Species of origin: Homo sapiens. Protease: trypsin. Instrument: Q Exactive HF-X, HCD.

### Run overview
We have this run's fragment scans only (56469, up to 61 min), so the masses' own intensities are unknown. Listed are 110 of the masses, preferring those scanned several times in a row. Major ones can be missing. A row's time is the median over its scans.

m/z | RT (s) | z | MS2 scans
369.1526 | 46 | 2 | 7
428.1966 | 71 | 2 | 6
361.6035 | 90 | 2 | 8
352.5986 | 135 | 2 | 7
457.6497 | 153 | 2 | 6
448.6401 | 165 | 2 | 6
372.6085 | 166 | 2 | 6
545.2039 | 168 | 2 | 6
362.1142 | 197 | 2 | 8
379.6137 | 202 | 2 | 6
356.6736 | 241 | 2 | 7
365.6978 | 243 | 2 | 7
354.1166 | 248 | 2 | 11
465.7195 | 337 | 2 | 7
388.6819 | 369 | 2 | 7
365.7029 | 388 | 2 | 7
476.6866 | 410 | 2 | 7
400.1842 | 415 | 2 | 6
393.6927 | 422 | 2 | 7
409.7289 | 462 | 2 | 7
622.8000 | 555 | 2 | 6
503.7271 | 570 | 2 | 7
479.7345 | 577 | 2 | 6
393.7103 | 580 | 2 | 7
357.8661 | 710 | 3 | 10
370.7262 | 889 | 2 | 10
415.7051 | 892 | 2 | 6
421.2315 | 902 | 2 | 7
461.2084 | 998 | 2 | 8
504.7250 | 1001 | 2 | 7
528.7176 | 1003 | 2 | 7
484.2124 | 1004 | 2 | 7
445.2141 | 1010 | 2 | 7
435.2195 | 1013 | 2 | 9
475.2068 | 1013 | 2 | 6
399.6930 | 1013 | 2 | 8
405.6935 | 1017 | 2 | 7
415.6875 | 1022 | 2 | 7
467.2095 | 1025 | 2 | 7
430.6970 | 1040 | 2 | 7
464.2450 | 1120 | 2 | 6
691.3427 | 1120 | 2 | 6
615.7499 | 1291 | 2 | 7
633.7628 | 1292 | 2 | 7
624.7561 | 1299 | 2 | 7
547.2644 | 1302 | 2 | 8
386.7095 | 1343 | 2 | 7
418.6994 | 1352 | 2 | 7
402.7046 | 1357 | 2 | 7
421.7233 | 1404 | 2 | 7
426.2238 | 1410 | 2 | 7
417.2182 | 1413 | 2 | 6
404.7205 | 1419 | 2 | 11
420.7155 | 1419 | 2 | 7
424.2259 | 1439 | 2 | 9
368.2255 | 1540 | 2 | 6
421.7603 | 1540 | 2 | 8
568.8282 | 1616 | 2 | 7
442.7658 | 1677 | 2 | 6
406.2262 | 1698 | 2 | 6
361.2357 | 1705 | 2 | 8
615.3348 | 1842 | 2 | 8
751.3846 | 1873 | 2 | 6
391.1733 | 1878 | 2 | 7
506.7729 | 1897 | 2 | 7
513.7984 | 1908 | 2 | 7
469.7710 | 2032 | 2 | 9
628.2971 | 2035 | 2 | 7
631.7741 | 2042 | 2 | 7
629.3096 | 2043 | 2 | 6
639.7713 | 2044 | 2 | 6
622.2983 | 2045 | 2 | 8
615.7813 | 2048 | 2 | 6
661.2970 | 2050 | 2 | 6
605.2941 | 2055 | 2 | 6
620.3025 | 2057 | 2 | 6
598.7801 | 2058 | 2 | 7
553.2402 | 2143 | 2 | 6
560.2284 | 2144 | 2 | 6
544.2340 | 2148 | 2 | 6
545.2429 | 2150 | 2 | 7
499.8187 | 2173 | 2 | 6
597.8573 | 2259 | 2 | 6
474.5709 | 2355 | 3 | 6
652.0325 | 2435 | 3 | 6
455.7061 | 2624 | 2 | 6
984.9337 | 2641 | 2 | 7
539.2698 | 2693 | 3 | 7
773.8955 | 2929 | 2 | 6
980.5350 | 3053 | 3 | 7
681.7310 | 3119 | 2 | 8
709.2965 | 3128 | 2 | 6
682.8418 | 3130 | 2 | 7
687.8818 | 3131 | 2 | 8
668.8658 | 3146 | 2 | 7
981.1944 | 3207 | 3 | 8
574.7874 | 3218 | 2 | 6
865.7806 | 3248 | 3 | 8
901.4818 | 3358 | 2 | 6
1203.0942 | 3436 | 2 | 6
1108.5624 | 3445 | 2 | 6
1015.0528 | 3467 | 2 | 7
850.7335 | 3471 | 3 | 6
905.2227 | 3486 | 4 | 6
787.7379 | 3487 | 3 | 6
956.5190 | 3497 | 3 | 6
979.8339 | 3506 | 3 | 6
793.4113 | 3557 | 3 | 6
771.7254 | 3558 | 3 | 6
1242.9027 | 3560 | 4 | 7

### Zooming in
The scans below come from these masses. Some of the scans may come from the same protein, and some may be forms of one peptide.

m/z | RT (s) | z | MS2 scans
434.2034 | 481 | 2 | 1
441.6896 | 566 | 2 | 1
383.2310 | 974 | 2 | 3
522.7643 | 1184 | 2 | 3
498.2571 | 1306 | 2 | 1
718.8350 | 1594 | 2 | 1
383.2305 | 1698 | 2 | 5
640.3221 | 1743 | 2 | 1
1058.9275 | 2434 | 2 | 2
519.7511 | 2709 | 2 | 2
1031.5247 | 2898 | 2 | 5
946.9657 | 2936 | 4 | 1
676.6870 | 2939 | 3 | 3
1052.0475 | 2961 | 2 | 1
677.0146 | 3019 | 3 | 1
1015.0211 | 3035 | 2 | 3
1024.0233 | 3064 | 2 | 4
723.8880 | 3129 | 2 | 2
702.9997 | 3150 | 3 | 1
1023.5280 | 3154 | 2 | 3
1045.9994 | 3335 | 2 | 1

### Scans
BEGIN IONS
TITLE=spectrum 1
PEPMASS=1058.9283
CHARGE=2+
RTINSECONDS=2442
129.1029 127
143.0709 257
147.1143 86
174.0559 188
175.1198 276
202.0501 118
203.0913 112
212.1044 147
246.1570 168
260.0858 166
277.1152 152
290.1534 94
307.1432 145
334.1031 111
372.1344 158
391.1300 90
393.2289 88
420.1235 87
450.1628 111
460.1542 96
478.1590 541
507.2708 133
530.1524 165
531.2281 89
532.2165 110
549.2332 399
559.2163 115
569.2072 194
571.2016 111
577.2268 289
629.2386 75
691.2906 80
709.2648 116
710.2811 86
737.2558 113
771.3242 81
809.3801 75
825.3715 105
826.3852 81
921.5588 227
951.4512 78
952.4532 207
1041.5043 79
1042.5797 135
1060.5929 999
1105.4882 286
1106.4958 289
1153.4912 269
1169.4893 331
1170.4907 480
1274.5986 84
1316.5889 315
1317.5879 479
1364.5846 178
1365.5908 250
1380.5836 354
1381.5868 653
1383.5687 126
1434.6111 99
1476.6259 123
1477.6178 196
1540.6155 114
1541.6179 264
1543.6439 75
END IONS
Shortlist:
1. SGDW(diox)VC(cam)PNPSC(cam)GNM(ox)NFAR (70%)
2. SGDW(diox)VC(cam)PNP(ox)SC(cam)GNMNFAR (10%)
3. SGDW(diox)VC(cam)P(ox)NPSC(cam)GNMNFAR (10%)
Ions assigned (top candidate): y1+ (175.12), y2+ (246.16), b3+ (260.09), int(C(cam)PN) (372.13), y3+ (393.23), a4+ (450.16), b4+ (478.16), y4+ (507.27), a5+ (549.23), b5-H2O+ (559.22), b5+ (577.23), a6+ (709.26), b6+ (737.26), y7+ (825.37), y10-CH4SO+ (1105.49), y10-CH4SO+ iso1 (1106.50), y10+ (1169.49), y10+ iso1 (1170.49), y12-CH4SO+ (1316.59), y12-CH4SO+ iso1 (1317.59), y12+ (1380.58), y13-CH4SO+ (1476.63), y13-CH4SO+ iso1 (1477.62), y13+ (1540.62)

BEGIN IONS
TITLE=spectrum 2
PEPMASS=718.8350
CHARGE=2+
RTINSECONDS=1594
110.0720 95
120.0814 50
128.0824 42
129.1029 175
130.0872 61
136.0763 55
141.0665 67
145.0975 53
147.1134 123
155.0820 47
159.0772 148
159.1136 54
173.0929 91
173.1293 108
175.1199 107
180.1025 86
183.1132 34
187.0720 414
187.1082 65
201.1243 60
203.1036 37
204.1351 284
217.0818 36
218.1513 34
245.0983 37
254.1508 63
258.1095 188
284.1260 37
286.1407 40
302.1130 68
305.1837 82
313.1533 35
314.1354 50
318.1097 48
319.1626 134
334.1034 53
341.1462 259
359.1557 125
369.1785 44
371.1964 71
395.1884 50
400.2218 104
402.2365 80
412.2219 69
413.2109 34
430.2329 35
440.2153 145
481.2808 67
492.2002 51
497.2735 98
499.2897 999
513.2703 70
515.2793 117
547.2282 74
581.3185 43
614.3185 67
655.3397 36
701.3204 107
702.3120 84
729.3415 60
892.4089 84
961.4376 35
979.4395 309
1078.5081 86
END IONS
Shortlist: unidentified

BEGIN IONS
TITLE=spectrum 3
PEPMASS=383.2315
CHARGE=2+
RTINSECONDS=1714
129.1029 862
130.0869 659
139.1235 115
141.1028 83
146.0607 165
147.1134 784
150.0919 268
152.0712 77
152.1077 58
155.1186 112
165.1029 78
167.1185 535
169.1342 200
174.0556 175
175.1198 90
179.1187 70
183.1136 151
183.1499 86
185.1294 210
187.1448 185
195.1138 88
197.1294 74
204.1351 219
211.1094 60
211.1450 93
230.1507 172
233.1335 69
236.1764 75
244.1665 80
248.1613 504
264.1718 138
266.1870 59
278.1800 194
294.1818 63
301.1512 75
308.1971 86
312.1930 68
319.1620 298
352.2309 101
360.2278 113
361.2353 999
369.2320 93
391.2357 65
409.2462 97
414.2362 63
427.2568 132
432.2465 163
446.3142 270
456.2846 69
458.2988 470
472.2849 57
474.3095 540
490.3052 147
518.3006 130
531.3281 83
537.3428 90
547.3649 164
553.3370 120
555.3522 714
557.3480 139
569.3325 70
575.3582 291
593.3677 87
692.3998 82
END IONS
Shortlist:
1. (pyro)-QVPPLTK (90%)
Ions assigned: y1-H2O+ (129.10), y1-NH3+ (130.09), y1+ (147.11), a2+ (183.11), b2+ (211.11), y2-H2O+ (230.15), y2+ (248.16), y5++ (278.18), int(VPP) (294.18), int(PPL) (308.20), int(PLT) (312.19), int(PPLT) (409.25), y4+ (458.30), a5+ (490.31), b5+ (518.30), y5-H2O+ (537.34), y5+ (555.35)

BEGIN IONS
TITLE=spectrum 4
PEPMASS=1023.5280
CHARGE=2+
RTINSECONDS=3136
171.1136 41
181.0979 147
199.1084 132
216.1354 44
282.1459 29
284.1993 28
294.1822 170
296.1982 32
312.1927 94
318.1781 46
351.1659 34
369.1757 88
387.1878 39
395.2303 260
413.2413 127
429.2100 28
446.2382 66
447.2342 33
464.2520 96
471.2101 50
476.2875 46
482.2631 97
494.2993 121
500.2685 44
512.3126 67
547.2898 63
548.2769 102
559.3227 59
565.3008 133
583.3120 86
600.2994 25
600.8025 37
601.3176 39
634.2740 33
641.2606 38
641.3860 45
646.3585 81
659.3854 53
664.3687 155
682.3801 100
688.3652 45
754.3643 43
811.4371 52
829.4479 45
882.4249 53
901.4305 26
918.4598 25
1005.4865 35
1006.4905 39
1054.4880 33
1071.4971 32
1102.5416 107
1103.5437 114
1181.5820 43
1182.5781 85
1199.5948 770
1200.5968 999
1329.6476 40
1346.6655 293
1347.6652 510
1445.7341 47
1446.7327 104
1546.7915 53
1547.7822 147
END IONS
Shortlist:
1. STPTLTVFPPSTEELQGNK (99%)
Ions assigned: int(PPS) (282.15), int(PTL-H2O) (294.18), int(PTL) (312.19), y3+ (318.18), b4-H2O+ (369.18), b4+ (387.19), int(TPTL) (413.24), y4-NH3+ (429.21), y4+ (446.24), b5-H2O+ (482.26), b5+ (500.27), int(PTLTV) (512.31), y5+ (559.32), b6-H2O+ (583.31), y11++ (600.30), b6+ (601.32), b7-H2O+ (682.38), y6+ (688.37), b8-H2O+ (829.45), y8-NH3+ (901.43), y8+ (918.46), y9+ (1005.49), y9+ iso1 (1006.49), y10+ (1102.54), y10+ iso1 (1103.54), y11-H2O+ (1181.58), y11-NH3+ (1182.58), y11+ (1199.59), y11+ iso1 (1200.60), y12-NH3+ (1329.65), y12+ (1346.67), y13+ (1445.73), y14+ (1546.79)

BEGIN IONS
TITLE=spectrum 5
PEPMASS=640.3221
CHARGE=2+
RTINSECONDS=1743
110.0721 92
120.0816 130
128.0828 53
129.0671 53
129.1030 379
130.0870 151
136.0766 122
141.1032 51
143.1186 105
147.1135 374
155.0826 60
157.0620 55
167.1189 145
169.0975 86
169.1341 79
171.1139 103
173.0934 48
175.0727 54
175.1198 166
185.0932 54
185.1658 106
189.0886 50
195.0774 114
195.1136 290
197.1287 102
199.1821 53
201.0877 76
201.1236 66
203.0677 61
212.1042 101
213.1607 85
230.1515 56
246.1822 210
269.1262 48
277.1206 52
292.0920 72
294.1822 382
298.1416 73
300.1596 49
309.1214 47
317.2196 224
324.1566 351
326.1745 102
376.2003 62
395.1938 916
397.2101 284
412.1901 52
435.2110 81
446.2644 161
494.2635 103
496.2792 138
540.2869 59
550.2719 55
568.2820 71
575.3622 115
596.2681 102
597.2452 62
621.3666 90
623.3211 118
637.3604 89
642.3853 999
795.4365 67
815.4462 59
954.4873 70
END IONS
Shortlist:
1. NPNGPYP(ox)YTLK (20%)
2. NPNGP(ox)YPYTLK (15%)
3. other (65%)
Ions assigned (top candidate): y1-H2O+ (129.10), y1-NH3+ (130.09), imm. Y (136.08), y1+ (147.11), b2-NH3+ (195.08), b2+ (212.10), b3-NH3+ (309.12), y5+ (637.36), y8+ (954.49)

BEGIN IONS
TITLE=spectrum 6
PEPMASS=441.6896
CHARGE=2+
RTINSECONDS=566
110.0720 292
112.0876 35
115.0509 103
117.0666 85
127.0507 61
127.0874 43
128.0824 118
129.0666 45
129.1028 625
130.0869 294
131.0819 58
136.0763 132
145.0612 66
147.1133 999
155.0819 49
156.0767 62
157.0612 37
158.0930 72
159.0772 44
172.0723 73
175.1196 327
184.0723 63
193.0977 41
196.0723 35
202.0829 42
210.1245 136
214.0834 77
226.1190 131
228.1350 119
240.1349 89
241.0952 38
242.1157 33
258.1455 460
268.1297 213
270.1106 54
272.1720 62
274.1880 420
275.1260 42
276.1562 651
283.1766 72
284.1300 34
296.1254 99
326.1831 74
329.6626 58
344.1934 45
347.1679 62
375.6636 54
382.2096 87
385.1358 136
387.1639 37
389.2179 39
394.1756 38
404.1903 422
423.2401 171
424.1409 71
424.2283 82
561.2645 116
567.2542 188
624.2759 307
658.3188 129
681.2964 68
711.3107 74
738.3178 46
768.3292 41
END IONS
Shortlist:
1. GGGSGYGGDR (99%)
Ions assigned: imm. R-NH3 (112.09), b2+ (115.05), imm. Y (136.08), y1-NH3+ (158.09), b3+ (172.07), y1+ (175.12), int(GGS-H2O) (184.07), int(GGS) (202.08), b4-H2O+ (241.10), y5-H2O++ (275.13), y5++ (284.13), y3+ (347.17), y8-H2O++ (375.66), y4-NH3+ (387.16), y4+ (404.19), y5+ (567.25), y6+ (624.28), y7+ (711.31), y8+ (768.33)

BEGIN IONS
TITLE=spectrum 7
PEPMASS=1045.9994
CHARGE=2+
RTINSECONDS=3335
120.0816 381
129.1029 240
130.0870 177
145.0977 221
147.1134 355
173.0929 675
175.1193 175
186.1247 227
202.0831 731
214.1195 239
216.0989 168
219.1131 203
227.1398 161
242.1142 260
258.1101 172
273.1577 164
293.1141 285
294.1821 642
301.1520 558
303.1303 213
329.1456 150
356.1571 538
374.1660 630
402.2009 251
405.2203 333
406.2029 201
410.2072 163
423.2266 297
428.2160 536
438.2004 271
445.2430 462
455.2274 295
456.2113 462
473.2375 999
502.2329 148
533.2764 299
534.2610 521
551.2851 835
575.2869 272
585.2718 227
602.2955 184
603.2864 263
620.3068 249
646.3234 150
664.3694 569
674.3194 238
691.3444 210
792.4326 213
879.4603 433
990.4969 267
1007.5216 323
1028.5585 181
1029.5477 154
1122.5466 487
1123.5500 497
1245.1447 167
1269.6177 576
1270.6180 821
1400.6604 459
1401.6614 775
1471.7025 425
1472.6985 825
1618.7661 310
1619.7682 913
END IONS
Shortlist:
1. ATSNVFAMFDQSQIQEFK (99%)
Ions assigned: imm. F (120.08), y1-H2O+ (129.10), y1-NH3+ (130.09), a2+ (145.10), y1+ (147.11), b2+ (173.09), int(NV-CO) (186.12), int(SN) (202.08), int(NV) (214.12), int(QS) (216.10), int(FA) (219.11), b3-H2O+ (242.11), int(QE) (258.11), y2+ (294.18), int(SNV) (301.15), int(TSN) (303.13), b4-H2O+ (356.16), b4+ (374.17), int(TSNV) (402.20), y3-NH3+ (406.20), y3+ (423.23), a5+ (445.24), b5-H2O+ (455.23), b5-NH3+ (456.21), b5+ (473.24), y4-H2O+ (533.28), y4-NH3+ (534.26), y4+ (551.29), b6-H2O+ (602.30), b6-NH3+ (603.29), b6+ (620.31), y5+ (664.37), b7-NH3+ (674.32), b7+ (691.34), y6+ (792.43), y7+ (879.46), y8-NH3+ (990.50), y8+ (1007.52), y9+ (1122.55), y9+ iso1 (1123.55), y10+ (1269.62), y10+ iso1 (1270.62), y11+ (1400.66), y11+ iso1 (1401.66), y12+ (1471.70), y13+ (1618.77)

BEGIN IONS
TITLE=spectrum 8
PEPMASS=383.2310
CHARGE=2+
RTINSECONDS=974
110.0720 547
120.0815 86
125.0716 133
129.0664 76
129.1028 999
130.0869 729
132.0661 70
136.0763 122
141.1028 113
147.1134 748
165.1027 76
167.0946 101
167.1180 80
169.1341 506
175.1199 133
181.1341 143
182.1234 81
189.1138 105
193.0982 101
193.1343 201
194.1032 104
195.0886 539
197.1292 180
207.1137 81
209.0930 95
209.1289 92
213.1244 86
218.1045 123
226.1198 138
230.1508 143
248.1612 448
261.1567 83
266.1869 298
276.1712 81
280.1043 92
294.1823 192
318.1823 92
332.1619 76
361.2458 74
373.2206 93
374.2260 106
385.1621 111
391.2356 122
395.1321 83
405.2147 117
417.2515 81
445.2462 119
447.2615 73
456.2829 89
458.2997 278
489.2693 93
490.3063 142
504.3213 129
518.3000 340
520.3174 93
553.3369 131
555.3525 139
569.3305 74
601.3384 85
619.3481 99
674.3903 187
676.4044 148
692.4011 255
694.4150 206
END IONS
Same precursor as scan 3, but 12 min earlier. Recurring here: that scan's b5+, y1+, y2+, y4+ and y5+.
Shortlist:
1. (pyro)-QVPPLTK (99%)
Ions assigned: y1-H2O+ (129.10), y1-NH3+ (130.09), y1+ (147.11), b2-H2O+ (193.10), y2-H2O+ (230.15), y2+ (248.16), int(VPP) (294.18), y3+ (361.25), prec-H2O++ (374.23), b4+ (405.21), y4+ (458.30), a5+ (490.31), b5+ (518.30), y5+ (555.35), b6-H2O+ (601.34), b6+ (619.35)

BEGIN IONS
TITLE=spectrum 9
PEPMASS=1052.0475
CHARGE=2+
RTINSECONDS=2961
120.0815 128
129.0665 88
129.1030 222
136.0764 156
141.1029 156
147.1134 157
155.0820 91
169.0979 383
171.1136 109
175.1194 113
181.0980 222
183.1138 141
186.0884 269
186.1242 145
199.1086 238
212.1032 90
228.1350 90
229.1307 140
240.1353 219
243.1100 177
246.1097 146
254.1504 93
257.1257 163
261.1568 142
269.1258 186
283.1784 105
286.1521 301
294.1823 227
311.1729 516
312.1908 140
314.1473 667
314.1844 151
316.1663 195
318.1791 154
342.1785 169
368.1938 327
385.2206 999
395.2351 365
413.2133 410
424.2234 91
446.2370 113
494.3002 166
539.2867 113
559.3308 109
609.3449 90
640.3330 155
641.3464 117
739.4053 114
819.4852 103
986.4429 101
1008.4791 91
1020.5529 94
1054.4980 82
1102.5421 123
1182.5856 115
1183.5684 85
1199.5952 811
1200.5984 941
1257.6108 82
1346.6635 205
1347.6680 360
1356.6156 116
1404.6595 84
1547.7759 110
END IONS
Shortlist:
1. (cam)-STPTLTVFPPSTEELQGNK (35%)
2. other (65%)
Ions assigned: imm. F (120.08), y1-H2O+ (129.10), y1+ (147.11), b2+ (246.11), y2+ (261.16), y3+ (318.18), y4+ (446.24), b5-H2O+ (539.29), b6-H2O+ (640.33), b7-H2O+ (739.41), y10+ (1102.54), y11+ (1199.60), y11+ iso1 (1200.60), y12+ (1346.66)

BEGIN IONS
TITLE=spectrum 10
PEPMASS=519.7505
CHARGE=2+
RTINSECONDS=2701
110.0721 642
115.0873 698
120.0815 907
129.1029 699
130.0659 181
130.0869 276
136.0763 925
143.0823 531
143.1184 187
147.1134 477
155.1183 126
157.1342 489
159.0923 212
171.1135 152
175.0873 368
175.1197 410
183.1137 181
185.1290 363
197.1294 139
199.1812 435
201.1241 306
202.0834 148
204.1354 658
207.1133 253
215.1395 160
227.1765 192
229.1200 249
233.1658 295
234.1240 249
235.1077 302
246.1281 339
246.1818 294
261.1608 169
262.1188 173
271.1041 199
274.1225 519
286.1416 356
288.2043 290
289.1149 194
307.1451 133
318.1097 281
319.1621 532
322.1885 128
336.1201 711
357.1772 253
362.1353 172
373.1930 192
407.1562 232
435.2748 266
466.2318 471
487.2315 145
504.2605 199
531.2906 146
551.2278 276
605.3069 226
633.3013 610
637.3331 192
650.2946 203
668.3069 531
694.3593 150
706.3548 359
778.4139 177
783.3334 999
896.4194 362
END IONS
Shortlist:
1. AAIDW(ox)FDGK (90%)
Ions assigned: a2+ (115.09), imm. F (120.08), y1-H2O+ (129.10), y1-NH3+ (130.09), b2+ (143.08), y1+ (147.11), imm. W (159.09), y2+ (204.14), y3+ (319.16), y4+ (466.23), y5-H2O+ (650.29), y5+ (668.31), y6+ (783.33), y7+ (896.42)

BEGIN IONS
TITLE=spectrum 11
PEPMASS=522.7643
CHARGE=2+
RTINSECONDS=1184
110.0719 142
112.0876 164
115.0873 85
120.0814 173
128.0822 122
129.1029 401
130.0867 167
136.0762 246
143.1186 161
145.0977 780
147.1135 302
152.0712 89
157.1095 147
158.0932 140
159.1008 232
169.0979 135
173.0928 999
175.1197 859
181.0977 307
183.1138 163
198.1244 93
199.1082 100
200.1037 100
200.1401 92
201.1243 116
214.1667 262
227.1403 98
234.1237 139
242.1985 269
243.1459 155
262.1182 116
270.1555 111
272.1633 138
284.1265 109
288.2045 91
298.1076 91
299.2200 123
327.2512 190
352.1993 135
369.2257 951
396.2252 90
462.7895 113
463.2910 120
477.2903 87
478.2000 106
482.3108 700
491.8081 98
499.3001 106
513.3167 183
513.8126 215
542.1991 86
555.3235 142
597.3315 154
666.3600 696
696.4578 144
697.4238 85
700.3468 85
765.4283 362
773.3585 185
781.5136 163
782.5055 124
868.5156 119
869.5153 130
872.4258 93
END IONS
Shortlist: none found

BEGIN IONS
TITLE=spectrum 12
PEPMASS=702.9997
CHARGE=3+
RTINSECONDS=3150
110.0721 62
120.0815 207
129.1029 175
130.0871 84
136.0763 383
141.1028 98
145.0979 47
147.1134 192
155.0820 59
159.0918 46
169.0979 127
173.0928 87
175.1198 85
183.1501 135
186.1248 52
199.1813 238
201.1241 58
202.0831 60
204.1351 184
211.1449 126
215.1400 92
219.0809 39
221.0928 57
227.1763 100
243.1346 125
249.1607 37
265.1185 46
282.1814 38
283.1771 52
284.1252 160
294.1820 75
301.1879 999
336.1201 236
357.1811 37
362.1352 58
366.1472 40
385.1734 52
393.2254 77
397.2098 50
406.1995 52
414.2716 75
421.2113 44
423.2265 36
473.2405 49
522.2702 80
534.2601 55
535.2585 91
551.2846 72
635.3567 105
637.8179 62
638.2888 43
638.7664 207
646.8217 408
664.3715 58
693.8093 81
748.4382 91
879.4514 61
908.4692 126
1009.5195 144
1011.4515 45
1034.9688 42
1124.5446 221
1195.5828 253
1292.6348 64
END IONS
Against scan 7, this peptide measures about 15.99 Da heavier. The peaks in common include that scan's b2+, b5+, y1+, y2+, y3+, y4+, y5+ and y7+.
Shortlist:
1. ATSNVFAM(ox)FDQSQIQEFK (90%)
Ions assigned: imm. F (120.08), y1-H2O+ (129.10), y1-NH3+ (130.09), a2+ (145.10), y1+ (147.11), b2-H2O+ (155.08), b2+ (173.09), y2+ (294.18), y3-NH3+ (406.20), y3+ (423.23), b5+ (473.24), y4-NH3+ (534.26), y4+ (551.28), y5+ (664.37), y7+ (879.45)
Apparently also in the isolation window: LPADTC(cam)LLEFAR (2+, m/z 703.36): y1+ (175.12), b2+ (211.14), b3+ (282.18), y3+ (393.23), b4+ (397.21), y4+ (522.27), y5+ (635.36), y6+ (748.44), y7+ (908.47), y8+ (1009.52), y9+ (1124.54), y10+ (1195.58), y11+ (1292.63)

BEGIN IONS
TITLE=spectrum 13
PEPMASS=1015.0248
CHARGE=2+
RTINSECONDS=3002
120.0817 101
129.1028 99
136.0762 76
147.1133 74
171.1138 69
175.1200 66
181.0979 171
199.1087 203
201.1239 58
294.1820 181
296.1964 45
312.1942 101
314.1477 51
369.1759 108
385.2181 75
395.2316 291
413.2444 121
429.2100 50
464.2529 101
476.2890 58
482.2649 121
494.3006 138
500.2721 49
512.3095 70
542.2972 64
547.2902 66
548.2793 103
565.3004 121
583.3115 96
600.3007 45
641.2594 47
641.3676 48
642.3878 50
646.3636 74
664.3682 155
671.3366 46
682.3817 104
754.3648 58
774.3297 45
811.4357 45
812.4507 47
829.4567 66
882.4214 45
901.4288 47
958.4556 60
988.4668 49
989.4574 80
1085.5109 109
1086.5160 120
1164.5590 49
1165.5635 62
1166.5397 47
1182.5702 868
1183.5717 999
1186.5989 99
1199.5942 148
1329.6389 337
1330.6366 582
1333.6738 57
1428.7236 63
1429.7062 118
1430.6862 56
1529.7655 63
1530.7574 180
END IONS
Shortlist: no peptide assigned

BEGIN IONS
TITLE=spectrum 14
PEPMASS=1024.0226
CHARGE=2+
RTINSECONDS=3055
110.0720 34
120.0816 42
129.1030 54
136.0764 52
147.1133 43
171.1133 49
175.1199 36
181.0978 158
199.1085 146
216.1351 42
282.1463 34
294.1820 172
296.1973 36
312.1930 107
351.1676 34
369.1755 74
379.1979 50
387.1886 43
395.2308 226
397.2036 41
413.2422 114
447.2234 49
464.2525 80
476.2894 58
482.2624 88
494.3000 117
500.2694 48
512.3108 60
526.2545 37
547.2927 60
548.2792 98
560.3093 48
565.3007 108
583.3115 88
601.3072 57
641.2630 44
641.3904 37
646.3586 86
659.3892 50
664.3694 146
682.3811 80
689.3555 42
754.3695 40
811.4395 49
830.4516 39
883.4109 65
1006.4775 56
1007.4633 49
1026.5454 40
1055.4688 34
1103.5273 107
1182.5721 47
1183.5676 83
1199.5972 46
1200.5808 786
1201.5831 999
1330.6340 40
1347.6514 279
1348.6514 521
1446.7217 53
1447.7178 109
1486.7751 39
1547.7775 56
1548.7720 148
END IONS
Relative to scan 4, the neutral mass is about 0.99 Da heavier. Recurring here: scan 4's b4+ and b5+. Moved by the same mass: scan 4's y4+ to 447.22, y5+ to 560.31, y6+ to 689.36, y9+ to 1006.48, y10+ to 1103.53.
Shortlist:
1. STPTLTVFPPSTEELQGN(deam)K (70%)
2. STPTLTVFPPSTEELQ(deam)GNK (30%)
Ions assigned (top candidate): imm. F (120.08), y1-H2O+ (129.10), y1+ (147.11), int(PPS) (282.15), int(PTL-H2O) (294.18), int(PTL) (312.19), b4-H2O+ (369.18), b4+ (387.19), int(TPTL) (413.24), y4+ (447.22), b5-H2O+ (482.26), b5+ (500.27), int(PTLTV) (512.31), y5+ (560.31), b6-H2O+ (583.31), b7-H2O+ (682.38), y6+ (689.36), y9+ (1006.48), y10+ (1103.53), y11-H2O+ (1182.57), y11-NH3+ (1183.57), y11+ (1200.58), y11+ iso1 (1201.58), y12-NH3+ (1330.63), y12+ (1347.65), y13+ (1446.72), y14+ (1547.78)

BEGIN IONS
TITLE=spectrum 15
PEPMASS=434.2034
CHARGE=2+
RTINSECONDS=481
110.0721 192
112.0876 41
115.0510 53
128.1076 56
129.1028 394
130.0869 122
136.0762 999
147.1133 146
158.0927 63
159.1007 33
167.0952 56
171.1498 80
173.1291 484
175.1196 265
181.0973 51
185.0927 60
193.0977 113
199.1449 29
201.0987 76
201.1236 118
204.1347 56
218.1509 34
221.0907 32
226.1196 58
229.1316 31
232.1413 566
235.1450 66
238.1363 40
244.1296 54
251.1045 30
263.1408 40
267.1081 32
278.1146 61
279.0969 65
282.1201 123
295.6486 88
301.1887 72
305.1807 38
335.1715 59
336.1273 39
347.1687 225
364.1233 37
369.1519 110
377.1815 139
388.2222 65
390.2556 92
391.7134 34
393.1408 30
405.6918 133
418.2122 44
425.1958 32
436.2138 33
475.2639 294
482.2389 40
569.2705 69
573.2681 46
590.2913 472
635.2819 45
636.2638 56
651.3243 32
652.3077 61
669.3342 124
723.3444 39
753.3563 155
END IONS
Shortlist:
1. GGYDKDGR (99%)
Ions assigned: imm. R-NH3 (112.09), b2+ (115.05), imm. Y (136.08), y1-NH3+ (158.09), y1+ (175.12), int(GY-CO) (193.10), int(GY) (221.09), y4-H2O++ (229.13), y2+ (232.14), y4++ (238.14), int(DK) (244.13), int(YD-CO) (251.10), b3+ (278.11), int(YD) (279.10), y5++ (295.65), y3+ (347.17), y6++ (377.18), b4+ (393.14), y7++ (405.69), prec-H2O++ (425.20), y4+ (475.26), y5-NH3+ (573.27), y5+ (590.29), b6+ (636.26), y6+ (753.36)

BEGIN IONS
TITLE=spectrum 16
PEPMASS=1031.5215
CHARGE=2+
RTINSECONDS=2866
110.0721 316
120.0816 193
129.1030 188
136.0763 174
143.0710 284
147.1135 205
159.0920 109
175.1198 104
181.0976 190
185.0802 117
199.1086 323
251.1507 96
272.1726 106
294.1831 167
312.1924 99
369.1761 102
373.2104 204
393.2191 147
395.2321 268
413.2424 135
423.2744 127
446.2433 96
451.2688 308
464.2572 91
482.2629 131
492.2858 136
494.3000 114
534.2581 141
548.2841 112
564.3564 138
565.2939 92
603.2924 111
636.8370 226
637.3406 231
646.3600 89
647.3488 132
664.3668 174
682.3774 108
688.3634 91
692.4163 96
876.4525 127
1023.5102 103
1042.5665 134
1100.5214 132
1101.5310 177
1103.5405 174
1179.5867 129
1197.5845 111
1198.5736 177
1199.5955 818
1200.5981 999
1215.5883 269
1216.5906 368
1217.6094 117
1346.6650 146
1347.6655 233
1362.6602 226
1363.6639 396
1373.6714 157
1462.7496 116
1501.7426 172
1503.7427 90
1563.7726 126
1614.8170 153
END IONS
Shortlist:
1. STPTLTVFPP(ox)STEELQGNK (25%)
2. STPTLTVFP(ox)PSTEELQGNK (15%)
3. other (60%)
Ions assigned (top candidate): imm. F (120.08), y1-H2O+ (129.10), y1+ (147.11), b4-H2O+ (369.18), y4+ (446.24), b5-H2O+ (482.26), b7-H2O+ (682.38), y6+ (688.36), y10-H2O+ (1100.52), y10-H2O+ iso1 (1101.53), y11-H2O+ (1197.58), y11-NH3+ (1198.57), y11+ (1215.59), y11+ iso1 (1216.59), y12+ (1362.66), b14+ (1503.74)

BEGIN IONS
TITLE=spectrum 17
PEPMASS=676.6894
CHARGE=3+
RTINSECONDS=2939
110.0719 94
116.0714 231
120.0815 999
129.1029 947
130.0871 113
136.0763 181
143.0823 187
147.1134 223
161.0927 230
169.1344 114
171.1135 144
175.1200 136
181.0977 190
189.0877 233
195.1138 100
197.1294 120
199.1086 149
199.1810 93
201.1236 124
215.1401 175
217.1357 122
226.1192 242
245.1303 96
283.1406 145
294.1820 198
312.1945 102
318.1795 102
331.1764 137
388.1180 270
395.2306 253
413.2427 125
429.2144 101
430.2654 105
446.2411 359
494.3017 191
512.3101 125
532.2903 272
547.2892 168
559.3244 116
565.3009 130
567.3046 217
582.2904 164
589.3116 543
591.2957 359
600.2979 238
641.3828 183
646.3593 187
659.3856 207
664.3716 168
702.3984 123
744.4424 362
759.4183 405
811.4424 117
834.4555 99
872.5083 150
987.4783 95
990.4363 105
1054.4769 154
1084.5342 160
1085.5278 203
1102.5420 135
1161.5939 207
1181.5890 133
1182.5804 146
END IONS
Shortlist:
1. STPT(-h2o)LTVFPPSTEELQGNK (15%)
2. STPTLT(-h2o)VFPPSTEELQGNK (15%)
3. other (70%)
Ions assigned (top candidate): imm. F (120.08), y1-H2O+ (129.10), y1-NH3+ (130.09), y1+ (147.11), a2+ (161.09), b2+ (189.09), int(PT(-h2o)L) (294.18), y3+ (318.18), int(TPT(-h2o)L) (395.23), y4-NH3+ (429.21), y4+ (446.24), int(PT(-h2o)LTV) (494.30), y5+ (559.32), b6-H2O+ (565.30), y11-H2O++ (591.30), y11++ (600.30), b7-H2O+ (664.37), b8-H2O+ (811.44), y9-H2O+ (987.48), y10-H2O+ (1084.53), y10-NH3+ (1085.53), y10+ (1102.54), y11-H2O+ (1181.59), y11-NH3+ (1182.58)

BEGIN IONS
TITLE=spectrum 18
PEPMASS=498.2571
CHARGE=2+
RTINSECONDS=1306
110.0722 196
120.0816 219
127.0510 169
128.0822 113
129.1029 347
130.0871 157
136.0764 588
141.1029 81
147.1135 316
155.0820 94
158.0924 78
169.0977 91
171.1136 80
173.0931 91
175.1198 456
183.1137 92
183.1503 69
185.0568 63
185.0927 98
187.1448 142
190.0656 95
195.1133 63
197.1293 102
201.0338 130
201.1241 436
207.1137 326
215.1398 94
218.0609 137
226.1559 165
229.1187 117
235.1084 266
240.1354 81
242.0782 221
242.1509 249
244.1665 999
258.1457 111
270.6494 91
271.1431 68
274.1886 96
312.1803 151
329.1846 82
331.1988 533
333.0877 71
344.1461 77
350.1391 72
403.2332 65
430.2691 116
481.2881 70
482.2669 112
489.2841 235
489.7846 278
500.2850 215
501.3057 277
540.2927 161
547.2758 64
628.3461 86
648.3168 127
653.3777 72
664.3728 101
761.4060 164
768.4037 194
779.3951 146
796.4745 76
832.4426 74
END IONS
Shortlist:
1. YALTGDEVK (90%)
Ions assigned: y1-H2O+ (129.10), y1-NH3+ (130.09), imm. Y (136.08), y1+ (147.11), a2+ (207.11), b2+ (235.11), y5+ (547.28), y6+ (648.32), y7+ (761.41), y8+ (832.44)
Apparently also in the isolation window: DIDIHEVR (2+, m/z 498.76): y1+ (175.12), b2+ (229.12), y2+ (274.19), b3+ (344.15), y3+ (403.23), y4+ (540.29), y5+ (653.38), y6+ (768.40)

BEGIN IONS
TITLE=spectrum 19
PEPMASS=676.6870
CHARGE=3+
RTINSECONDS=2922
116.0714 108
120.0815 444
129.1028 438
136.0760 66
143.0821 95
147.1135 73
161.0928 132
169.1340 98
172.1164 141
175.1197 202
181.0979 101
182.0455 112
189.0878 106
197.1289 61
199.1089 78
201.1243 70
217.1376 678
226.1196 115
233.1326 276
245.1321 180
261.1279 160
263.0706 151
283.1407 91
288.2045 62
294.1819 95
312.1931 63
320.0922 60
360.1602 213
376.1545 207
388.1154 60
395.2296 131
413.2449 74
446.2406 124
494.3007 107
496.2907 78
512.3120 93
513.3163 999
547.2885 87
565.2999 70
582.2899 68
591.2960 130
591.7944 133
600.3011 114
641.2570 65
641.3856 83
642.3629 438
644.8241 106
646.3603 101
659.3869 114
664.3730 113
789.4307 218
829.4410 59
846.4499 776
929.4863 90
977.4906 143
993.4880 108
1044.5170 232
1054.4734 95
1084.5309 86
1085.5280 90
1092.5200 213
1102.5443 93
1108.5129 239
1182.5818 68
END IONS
Shortlist:
1. STPTLT(-h2o)VFPPSTEELQGNK (15%)
2. STPT(-h2o)LTVFPPSTEELQGNK (15%)
3. S(-h2o)TPTLTVFPPSTEELQGNK (5%)
4. ST(-h2o)PTLTVFPPSTEELQGNK (5%)
5. other (60%)
Ions assigned (top candidate): imm. F (120.08), y1-H2O+ (129.10), y1+ (147.11), a2+ (161.09), b2+ (189.09), y4+ (446.24), b6-H2O+ (565.30), y11-H2O++ (591.30), y11-NH3++ (591.79), y11++ (600.30), b7-H2O+ (664.37), y10-H2O+ (1084.53), y10-H2O+ iso1 (1085.53), y10+ (1102.54)

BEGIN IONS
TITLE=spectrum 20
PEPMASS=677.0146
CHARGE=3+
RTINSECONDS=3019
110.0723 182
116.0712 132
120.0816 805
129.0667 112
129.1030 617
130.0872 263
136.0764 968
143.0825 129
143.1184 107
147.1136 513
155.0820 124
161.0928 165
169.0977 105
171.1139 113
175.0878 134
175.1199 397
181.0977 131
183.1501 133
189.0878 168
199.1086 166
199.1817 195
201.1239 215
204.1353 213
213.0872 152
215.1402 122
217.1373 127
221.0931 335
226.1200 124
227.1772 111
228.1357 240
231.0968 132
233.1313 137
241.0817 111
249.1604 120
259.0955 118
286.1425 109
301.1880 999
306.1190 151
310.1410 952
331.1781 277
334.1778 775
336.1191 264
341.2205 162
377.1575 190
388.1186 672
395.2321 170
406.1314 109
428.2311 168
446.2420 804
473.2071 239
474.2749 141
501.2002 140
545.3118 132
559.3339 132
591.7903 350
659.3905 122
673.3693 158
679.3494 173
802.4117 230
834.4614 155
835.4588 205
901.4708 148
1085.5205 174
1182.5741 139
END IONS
Shortlist: unidentified

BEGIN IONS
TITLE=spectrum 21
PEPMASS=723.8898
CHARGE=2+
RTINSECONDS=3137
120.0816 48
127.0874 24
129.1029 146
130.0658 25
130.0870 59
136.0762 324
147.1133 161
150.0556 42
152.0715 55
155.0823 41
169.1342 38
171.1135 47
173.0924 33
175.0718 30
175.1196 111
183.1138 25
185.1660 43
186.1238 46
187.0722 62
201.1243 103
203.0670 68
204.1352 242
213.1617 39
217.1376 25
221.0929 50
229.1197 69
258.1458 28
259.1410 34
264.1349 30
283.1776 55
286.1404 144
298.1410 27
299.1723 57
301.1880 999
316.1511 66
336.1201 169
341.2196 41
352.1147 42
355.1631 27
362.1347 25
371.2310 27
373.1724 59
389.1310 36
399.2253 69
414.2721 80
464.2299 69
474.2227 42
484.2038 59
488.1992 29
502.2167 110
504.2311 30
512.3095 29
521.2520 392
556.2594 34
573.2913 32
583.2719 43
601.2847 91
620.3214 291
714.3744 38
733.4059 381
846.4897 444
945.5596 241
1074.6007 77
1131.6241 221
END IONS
Shortlist:
1. SDIGEVILVGGMTR (99%)
Ions assigned: int(IG) (171.11), a2+ (175.07), y1+ (175.12), int(VI-CO) (185.17), int(GE) (187.07), int(DI-CO) (201.12), b2+ (203.07), int(VI) (213.16), int(DI) (229.12), y2-NH3+ (259.14), int(DIG) (286.14), b3-H2O+ (298.14), b3+ (316.15), b4-H2O+ (355.16), b4+ (373.17), int(IGEV) (399.23), y4+ (464.23), a5+ (474.22), b5-H2O+ (484.20), b5+ (502.22), y5+ (521.25), a6+ (573.29), b6-H2O+ (583.27), b6+ (601.28), y6+ (620.32), b7+ (714.37), y7+ (733.41), y8+ (846.49), y9+ (945.56), y10+ (1074.60), y11+ (1131.62)

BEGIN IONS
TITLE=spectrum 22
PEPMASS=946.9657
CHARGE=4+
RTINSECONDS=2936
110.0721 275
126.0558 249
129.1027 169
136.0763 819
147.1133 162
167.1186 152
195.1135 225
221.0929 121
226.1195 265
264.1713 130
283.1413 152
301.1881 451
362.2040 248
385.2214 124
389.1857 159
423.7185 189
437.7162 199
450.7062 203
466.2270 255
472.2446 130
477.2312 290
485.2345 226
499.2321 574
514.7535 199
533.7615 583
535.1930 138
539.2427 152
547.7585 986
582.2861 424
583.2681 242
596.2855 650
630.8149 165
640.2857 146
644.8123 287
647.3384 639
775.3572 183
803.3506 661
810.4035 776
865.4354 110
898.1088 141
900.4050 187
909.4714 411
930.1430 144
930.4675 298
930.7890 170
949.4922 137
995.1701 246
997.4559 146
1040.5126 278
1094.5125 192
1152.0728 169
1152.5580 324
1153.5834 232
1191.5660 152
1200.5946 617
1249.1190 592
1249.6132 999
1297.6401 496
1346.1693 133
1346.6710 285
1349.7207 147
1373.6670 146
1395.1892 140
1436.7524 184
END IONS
Shortlist:
1. YGPQYGHPPPPPPPPEYGPHADSPVLMVYGLDQSK (99%)
Ions assigned: imm. H (110.07), y1-H2O+ (129.10), imm. Y (136.08), y1+ (147.11), int(PP-CO) (167.12), int(PP) (195.11), b2+ (221.09), int(PQ) (226.12), int(GPQ) (283.14), y3+ (362.20), int(PQY) (389.19), b8++ (450.71), y4+ (477.23), b9++ (499.23), b10-NH3++ (539.24), b10++ (547.76), int(PQYGH) (583.27), b11++ (596.29), b12++ (644.81), y6+ (647.34), a7+ (775.36), b7+ (803.35), y7+ (810.40), y24+++ (865.44), b8+ (900.41), y8+ (909.47), b9+ (997.46), y9+ (1040.51), b10+ (1094.51), b11+ (1191.57), y22++ (1200.59), y23++ (1249.12), y23++ iso1 (1249.61), y24++ (1297.64), y25++ (1346.17), y25++ iso1 (1346.67), y12+ (1349.72), y13+ (1436.75)

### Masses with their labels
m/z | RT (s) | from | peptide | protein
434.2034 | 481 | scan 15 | GGYDKDGR | TAF15
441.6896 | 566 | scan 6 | GGGSGYGGDR | TAF15
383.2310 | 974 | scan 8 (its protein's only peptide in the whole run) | (pyro)-QVPPLTK | HYDIN (rests on one peptide)
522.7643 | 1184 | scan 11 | not assigned | -
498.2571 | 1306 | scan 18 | YALTGDEVK | RPS4X (or a close relative)
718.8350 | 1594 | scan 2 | not assigned | -
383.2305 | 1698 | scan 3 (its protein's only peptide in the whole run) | (pyro)-QVPPLTK | HYDIN (rests on one peptide)
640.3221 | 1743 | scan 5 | NPNGPYP(ox)YTLK (only a guess) | HNRNPL, if the peptide is right
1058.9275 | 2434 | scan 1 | SGDW(diox)VC(cam)PNPSC(cam)GNM(ox)NFAR (site uncertain) | TAF15
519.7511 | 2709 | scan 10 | AAIDW(ox)FDGK | TAF15 (or a close relative)
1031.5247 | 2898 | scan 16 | STPTLTVFPP(ox)STEELQGNK (only a guess) | -
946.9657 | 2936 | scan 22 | YGPQYGHPPPPPPPPEYGPHADSPVLMVYGLDQSK | HNRNPL
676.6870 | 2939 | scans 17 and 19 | STPT(-h2o)LTVFPPSTEELQGNK (only a guess) | -
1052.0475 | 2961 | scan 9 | (cam)-STPTLTVFPPSTEELQGNK (only a guess) | -
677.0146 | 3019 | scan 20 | not assigned | -
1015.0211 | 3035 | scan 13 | not assigned | -
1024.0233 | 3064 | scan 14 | STPTLTVFPPSTEELQGN(deam)K (site uncertain) | -
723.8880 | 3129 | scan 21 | SDIGEVILVGGMTR | HSPA9
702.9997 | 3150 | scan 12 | ATSNVFAM(ox)FDQSQIQEFK | MYL12A (or a close relative)
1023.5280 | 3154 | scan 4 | STPTLTVFPPSTEELQGNK | -
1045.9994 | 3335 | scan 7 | ATSNVFAMFDQSQIQEFK | MYL12A (or a close relative)

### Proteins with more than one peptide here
- Scans 1, 6, 10 and 15: 4 peptides of TATA-binding protein-associated factor 2N (TAF15, Q92804). These scans cover residues 188-195, 298-306, 355-372 and 536-545 of its 592 residues. 1 of the peptides could also come from a close relative.